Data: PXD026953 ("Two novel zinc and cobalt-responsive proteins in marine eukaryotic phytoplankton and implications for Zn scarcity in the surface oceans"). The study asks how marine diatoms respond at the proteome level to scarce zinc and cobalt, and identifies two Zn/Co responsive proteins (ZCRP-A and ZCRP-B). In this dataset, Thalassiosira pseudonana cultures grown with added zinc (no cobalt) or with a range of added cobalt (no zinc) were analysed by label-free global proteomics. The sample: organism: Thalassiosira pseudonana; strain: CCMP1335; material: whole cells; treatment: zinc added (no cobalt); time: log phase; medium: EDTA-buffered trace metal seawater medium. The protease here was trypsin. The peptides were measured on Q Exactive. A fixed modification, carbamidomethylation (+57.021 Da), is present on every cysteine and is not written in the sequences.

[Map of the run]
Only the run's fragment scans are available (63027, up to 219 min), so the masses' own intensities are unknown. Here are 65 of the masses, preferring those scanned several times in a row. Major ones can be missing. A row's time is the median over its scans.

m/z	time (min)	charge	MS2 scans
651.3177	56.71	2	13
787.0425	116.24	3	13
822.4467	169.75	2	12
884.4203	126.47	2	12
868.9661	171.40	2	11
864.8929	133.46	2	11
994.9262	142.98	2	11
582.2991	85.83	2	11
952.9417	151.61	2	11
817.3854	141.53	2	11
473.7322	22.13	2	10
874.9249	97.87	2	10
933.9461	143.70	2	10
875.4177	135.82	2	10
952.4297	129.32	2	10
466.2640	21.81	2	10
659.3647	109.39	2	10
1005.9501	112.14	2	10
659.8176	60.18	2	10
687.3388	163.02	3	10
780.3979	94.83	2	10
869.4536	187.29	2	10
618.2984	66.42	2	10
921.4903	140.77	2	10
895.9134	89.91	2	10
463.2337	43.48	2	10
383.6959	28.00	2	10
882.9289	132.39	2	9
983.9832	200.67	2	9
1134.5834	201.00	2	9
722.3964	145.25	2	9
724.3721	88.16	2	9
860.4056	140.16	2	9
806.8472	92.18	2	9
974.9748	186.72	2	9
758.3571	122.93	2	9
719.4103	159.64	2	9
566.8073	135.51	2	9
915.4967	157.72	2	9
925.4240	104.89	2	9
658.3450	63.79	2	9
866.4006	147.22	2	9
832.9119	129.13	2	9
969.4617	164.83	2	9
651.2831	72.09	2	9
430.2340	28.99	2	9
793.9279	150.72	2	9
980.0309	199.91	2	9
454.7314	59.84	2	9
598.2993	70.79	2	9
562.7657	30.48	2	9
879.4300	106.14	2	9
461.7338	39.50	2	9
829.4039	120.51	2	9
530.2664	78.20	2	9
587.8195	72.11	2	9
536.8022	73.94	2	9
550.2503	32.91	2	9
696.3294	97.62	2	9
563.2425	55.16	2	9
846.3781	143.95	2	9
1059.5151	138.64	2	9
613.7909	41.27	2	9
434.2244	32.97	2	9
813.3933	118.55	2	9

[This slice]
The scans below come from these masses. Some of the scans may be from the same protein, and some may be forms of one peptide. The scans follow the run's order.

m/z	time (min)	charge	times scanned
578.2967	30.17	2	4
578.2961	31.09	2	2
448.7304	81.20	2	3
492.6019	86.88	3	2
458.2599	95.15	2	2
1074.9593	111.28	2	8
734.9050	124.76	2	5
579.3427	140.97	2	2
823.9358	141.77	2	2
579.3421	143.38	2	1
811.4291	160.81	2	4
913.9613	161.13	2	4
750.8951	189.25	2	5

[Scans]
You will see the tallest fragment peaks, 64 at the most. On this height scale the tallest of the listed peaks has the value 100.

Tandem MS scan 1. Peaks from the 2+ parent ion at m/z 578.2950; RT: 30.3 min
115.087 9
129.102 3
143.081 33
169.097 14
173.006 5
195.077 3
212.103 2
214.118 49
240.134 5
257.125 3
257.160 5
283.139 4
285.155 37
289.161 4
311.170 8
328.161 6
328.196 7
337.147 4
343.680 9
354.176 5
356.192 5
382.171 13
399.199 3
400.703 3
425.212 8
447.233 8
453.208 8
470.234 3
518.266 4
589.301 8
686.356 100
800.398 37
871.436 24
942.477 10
Likeliest peptide: AAAAANPAASAGGR [99%]
Protein: Dihydrolipoamide acetyltransferase component of pyruvate dehydrogenase complex (THAPSDRAFT_547, B8C488, Thalassiosira pseudonana)
Peak assignments:
289.161,y3 +GGR
447.233,y5 +SA
518.266,y6 +A
589.301,y7 +A
686.356,y8 +P
343.680,y8 2+
800.398,y9 +N
400.703,y9 2+
871.436,y10 +A
942.477,y11 +A
143.081,b2 +AA
214.118,b3 +A
285.155,b4 +A
356.192,b5 +A
470.234,b6 +N
453.208,b6-NH3
115.087,a2
257.160,a4
328.196,a5
169.097,int. PA
212.103,int. NP
240.134,int. PAA
257.125,int. AAN
283.139,int. ANP
328.161,int. AAAN
354.176,int. AANP

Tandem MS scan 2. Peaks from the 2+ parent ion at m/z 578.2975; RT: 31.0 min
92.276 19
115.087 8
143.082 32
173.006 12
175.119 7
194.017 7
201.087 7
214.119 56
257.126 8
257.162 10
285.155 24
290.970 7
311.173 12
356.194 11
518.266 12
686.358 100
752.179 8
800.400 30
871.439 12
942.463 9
The same precursor as scan 1. Recurring here: that scan's b2, b3, b4, b5, y6, y8, y9 and y10.
Likeliest peptide: AAAAANPAASAGGR [99%]
Protein: Dihydrolipoamide acetyltransferase component of pyruvate dehydrogenase complex (THAPSDRAFT_547, B8C488, Thalassiosira pseudonana)
Peak assignments:
175.119,y1 +R
518.266,y6
686.358,y8 +PA
800.400,y9 +N
871.439,y10 +A
143.082,b2 +AA
214.119,b3 +A
285.155,b4 +A
356.194,b5 +A
115.087,a2
257.162,a4
257.126,int. AAN

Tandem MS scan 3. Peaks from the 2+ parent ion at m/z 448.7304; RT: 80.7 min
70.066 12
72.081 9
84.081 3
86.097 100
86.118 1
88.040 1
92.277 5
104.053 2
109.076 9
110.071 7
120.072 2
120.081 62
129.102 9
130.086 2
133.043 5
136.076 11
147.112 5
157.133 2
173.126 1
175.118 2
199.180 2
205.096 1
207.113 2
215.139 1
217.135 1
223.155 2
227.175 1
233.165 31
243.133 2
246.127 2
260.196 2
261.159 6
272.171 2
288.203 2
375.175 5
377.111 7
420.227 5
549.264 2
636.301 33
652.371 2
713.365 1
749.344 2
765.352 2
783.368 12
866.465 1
Likeliest peptide: LFSECIK [99%]
Protein: Gfo/Idh/MocA-like oxidoreductase N-terminal domain-containing protein (THAPSDRAFT_269459, B8C8L9, Thalassiosira pseudonana)
Peak assignments:
147.112,y1 +K
260.196,y2 +I
420.227,y3 +C
549.264,y4 +E
636.301,y5 +S
783.368,y6 +F
261.159,b2 +LF
129.102,y1-H2O
130.086,y1-NH3
765.352,y6-H2O
233.165,a2
377.111,int. SEC
84.081,K-NH3 immonium
86.097,L/I immonium
120.081,F immonium
133.043,C(cam) immonium

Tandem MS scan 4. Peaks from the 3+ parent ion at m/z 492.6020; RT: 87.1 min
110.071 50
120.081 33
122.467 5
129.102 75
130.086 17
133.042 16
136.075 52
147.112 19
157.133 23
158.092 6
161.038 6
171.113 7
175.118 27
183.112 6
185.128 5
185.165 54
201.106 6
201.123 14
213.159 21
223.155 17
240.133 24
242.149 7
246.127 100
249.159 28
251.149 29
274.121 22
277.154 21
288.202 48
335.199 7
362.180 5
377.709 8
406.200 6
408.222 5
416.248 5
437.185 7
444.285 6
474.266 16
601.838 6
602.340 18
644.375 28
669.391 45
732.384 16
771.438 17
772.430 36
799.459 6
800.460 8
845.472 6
Likeliest peptide: CIYLEKPGAPTVK [90%]
Protein: a variant or close relative of Gfo/Idh/MocA-like oxidoreductase N-terminal domain-containing protein (THAPSDRAFT_269459, B8C8L9, Thalassiosira pseudonana)
Peak assignments:
147.112,y1 +K
444.285,y4 +PTV
669.391,y7 +PGA
335.199,y7 2+
601.838,y11 2+
274.121,b2 +CI
437.185,b3 +Y
129.102,y1-H2O
130.086,y1-NH3
249.159,y5-H2O 2+
133.042,a1
246.127,a2
136.075,Y immonium

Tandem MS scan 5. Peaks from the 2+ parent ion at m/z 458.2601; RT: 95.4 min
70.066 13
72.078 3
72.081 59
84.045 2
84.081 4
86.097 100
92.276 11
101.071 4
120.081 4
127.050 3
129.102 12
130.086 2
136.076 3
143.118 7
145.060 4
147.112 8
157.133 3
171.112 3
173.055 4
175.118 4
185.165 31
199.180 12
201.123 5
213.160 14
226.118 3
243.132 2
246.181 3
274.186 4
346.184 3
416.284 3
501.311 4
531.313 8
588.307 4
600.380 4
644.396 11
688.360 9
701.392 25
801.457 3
Likeliest peptide: GDVIDGIVK [99%]
Protein: RS1, ribosomal protein 1 (RS1, B8C8K9, Thalassiosira pseudonana)
Peak assignments:
147.112,y1 +K
246.181,y2 +V
416.284,y4 +GI
531.313,y5 +D
644.396,y6 +I
173.055,b2 +GD
129.102,y1-H2O
130.086,y1-NH3
145.060,a2
143.118,int. GI-CO
171.112,int. GI
185.165,int. VI-CO
213.160,int. VI
72.081,V immonium
84.081,K-NH3 immonium
86.097,L/I immonium

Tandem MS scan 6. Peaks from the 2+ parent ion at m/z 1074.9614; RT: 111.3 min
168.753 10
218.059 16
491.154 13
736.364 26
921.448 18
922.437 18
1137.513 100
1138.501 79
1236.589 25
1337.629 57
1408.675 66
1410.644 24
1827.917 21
Likeliest peptide: CGGTDSYATVTDANGEEVFR [90%]
Protein: Gfo/Idh/MocA-like oxidoreductase N-terminal domain-containing protein (THAPSDRAFT_269459, B8C8L9, Thalassiosira pseudonana)
Peak assignments:
736.364,y6
921.448,y8 +AN
1137.513,y10 +TD
1236.589,y11 +V
1337.629,y12 +T
1408.675,y13 +A
218.059,b2 +CG
491.154,b5 +GTD

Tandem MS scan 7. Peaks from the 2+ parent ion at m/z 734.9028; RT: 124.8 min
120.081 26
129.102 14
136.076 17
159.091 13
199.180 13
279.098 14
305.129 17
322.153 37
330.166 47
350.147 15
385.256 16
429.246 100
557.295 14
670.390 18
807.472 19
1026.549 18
Likeliest peptide: ITDLEQVLQPGQK [90%]
Protein: RS1, ribosomal protein 1 (RS1, B8C8K9, Thalassiosira pseudonana)
Peak assignments:
429.246,y4
670.390,y6 +LQ
1026.549,y9 +EQV
330.166,b3 +ITD
129.102,y1-H2O

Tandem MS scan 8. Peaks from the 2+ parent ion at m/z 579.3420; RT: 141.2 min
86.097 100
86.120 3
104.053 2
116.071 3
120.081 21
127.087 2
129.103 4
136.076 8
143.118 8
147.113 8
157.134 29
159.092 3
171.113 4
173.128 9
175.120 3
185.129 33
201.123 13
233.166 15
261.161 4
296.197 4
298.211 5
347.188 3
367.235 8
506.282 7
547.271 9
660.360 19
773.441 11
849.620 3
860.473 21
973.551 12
Likeliest peptide: LALSIIEAAEK [99%]
Protein: Cysteine synthase (CYS3, B8BQD6, Thalassiosira pseudonana)
Peak assignments:
147.113,y1 +K
347.188,y3 +AE
547.271,y5 +EA
660.360,y6 +I
773.441,y7 +I
860.473,y8 +S
973.551,y9 +L
185.129,b2 +LA
298.211,b3 +L
129.103,y1-H2O
367.235,b4-H2O
157.134,a2
173.128,int. LS-CO
201.123,int. LS
86.097,L/I immonium

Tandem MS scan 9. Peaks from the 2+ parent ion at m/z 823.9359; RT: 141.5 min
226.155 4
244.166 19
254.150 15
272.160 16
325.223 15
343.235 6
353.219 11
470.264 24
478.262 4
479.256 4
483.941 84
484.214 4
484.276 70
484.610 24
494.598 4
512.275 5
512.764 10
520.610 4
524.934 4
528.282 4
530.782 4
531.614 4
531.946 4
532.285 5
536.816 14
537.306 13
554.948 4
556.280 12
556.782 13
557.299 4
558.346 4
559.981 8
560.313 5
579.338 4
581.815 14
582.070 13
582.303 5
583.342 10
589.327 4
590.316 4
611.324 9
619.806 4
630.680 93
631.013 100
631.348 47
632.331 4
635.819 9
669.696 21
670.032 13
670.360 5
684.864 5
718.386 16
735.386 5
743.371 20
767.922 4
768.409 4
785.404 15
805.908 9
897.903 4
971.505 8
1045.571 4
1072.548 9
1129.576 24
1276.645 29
Likeliest peptide: LGTVFGTSVSDLPEPK [99%]
Protein: Gfo/Idh/MocA-like oxidoreductase N-terminal domain-containing protein (THAPSDRAFT_269459, B8C8L9, Thalassiosira pseudonana)
Peak assignments:
244.166,y2 +PK
470.264,y4 +PE
583.342,y5 +L
785.404,y7 +SD
971.505,y9 +SV
1072.548,y10 +T
1129.576,y11 +G
1276.645,y12 +F
272.160,b3 +LGT
226.155,y2-H2O
556.280,y11-H2O 2+
556.782,y11-NH3 2+
254.150,b3-H2O
353.219,b4-H2O

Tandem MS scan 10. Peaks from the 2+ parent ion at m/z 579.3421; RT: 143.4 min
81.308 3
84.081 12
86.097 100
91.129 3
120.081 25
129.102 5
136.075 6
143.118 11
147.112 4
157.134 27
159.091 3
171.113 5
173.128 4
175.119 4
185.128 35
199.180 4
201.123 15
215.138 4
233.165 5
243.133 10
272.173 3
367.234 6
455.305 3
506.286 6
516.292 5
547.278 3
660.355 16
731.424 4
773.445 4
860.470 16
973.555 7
The same precursor as scan 8, but 2 min later. Shared peaks include scan 8's b2, y1, y6, y7, y8 and y9.
Likeliest peptide: LALSIIEAAEK [99%]
Protein: Cysteine synthase (CYS3, B8BQD6, Thalassiosira pseudonana)
Peak assignments:
147.112,y1 +K
660.355,y6
773.445,y7 +I
860.470,y8 +S
973.555,y9 +L
185.128,b2 +LA
129.102,y1-H2O
367.234,b4-H2O
157.134,a2
173.128,int. LS-CO
201.123,int. LS
215.138,int. IE-CO
243.133,int. IE
84.081,K-NH3 immonium
86.097,L/I immonium

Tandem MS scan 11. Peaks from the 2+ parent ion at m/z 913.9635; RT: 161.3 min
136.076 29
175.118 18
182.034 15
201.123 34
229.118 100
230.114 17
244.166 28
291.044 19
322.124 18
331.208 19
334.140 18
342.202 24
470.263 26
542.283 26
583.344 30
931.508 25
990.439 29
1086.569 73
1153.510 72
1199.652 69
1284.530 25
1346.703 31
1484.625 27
Likeliest peptide: YSTQFLTSVTDLPEPK via the M+1 peak [90%]
Protein: a variant or close relative of Gfo/Idh/MocA-like oxidoreductase N-terminal domain-containing protein (THAPSDRAFT_269459, B8C8L9, Thalassiosira pseudonana)
Peak assignments:
244.166,y2 +PK
470.263,y4 +PE
583.344,y5 +L
1086.569,y10
1199.652,y11 +L
1346.703,y12 +F
334.140,b3-H2O
136.076,Y immonium

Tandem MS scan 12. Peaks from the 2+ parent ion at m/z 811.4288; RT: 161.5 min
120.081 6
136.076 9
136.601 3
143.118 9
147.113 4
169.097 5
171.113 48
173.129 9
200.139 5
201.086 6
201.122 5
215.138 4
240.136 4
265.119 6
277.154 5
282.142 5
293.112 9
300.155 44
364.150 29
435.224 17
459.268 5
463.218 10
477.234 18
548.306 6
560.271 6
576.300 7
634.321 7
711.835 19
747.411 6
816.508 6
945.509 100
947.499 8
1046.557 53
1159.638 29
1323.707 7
Likeliest peptide: VAEYLTPTLMDQLK [99%]
Protein: Gfo/Idh/MocA-like oxidoreductase N-terminal domain-containing protein (THAPSDRAFT_269459, B8C8L9, Thalassiosira pseudonana)
Peak assignments:
147.113,y1 +K
634.321,y5
747.411,y6 +L
945.509,y8 +PT
1046.557,y9 +T
1159.638,y10 +L
171.113,b2 +VA
300.155,b3 +E
463.218,b4 +Y
576.300,b5 +L
282.142,b3-H2O
143.118,a2
435.224,a4
548.306,a5
201.086,int. AE
215.138,int. LT
265.119,int. EY-CO
277.154,int. YL
293.112,int. EY
364.150,int. AEY
477.234,int. AEYL
136.076,Y immonium

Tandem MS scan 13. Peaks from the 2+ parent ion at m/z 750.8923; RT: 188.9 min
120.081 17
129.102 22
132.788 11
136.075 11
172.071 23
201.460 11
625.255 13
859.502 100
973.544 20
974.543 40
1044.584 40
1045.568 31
Likeliest peptide: GNGDLANPIFDLVR [90%]
Protein: Uncharacterized protein (THAPSDRAFT_4385, B8BZ49, Thalassiosira pseudonana)
Peak assignments:
859.502,y7
973.544,y8 +N
1044.584,y9 +A
172.071,b2 +GN
625.255,b7-NH3
120.081,F immonium

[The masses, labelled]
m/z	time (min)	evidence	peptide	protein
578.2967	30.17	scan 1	AAAAANPAASAGGR	Dihydrolipoamide acetyltransferase component of pyruvate dehydrogenase complex (B8C488)
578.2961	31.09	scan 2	AAAAANPAASAGGR	Dihydrolipoamide acetyltransferase component of pyruvate dehydrogenase complex (B8C488)
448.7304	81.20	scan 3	LFSECIK	Gfo/Idh/MocA-like oxidoreductase N-terminal domain-containing protein (B8C8L9)
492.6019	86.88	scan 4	CIYLEKPGAPTVK	a variant or close relative of Gfo/Idh/MocA-like oxidoreductase N-terminal domain-containing protein (B8C8L9)
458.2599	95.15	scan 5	GDVIDGIVK	RS1
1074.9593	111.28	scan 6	CGGTDSYATVTDANGEEVFR	Gfo/Idh/MocA-like oxidoreductase N-terminal domain-containing protein (B8C8L9)
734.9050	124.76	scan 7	ITDLEQVLQPGQK	RS1
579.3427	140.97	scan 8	LALSIIEAAEK	CYS3
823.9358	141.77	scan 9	LGTVFGTSVSDLPEPK	Gfo/Idh/MocA-like oxidoreductase N-terminal domain-containing protein (B8C8L9)
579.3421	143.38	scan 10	LALSIIEAAEK	CYS3
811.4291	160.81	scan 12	VAEYLTPTLMDQLK	Gfo/Idh/MocA-like oxidoreductase N-terminal domain-containing protein (B8C8L9)
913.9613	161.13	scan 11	YSTQFLTSVTDLPEPK via the M+1 peak	a variant or close relative of Gfo/Idh/MocA-like oxidoreductase N-terminal domain-containing protein (B8C8L9)
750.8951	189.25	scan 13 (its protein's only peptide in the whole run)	GNGDLANPIFDLVR	Uncharacterized protein (B8BZ49) (rests on one peptide)

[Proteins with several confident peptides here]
- Scans 3, 4, 6, 9, 11 and 12: 6 peptides of Gfo/Idh/MocA-like oxidoreductase N-terminal domain-containing protein (THAPSDRAFT_269459, B8C8L9, Thalassiosira pseudonana) or of its close relatives.
- Scans 5 and 7: 2 peptides of RS1, ribosomal protein 1 (RS1, B8C8K9, Thalassiosira pseudonana). These scans cover residues 189-197 and 225-237 of its 287 residues.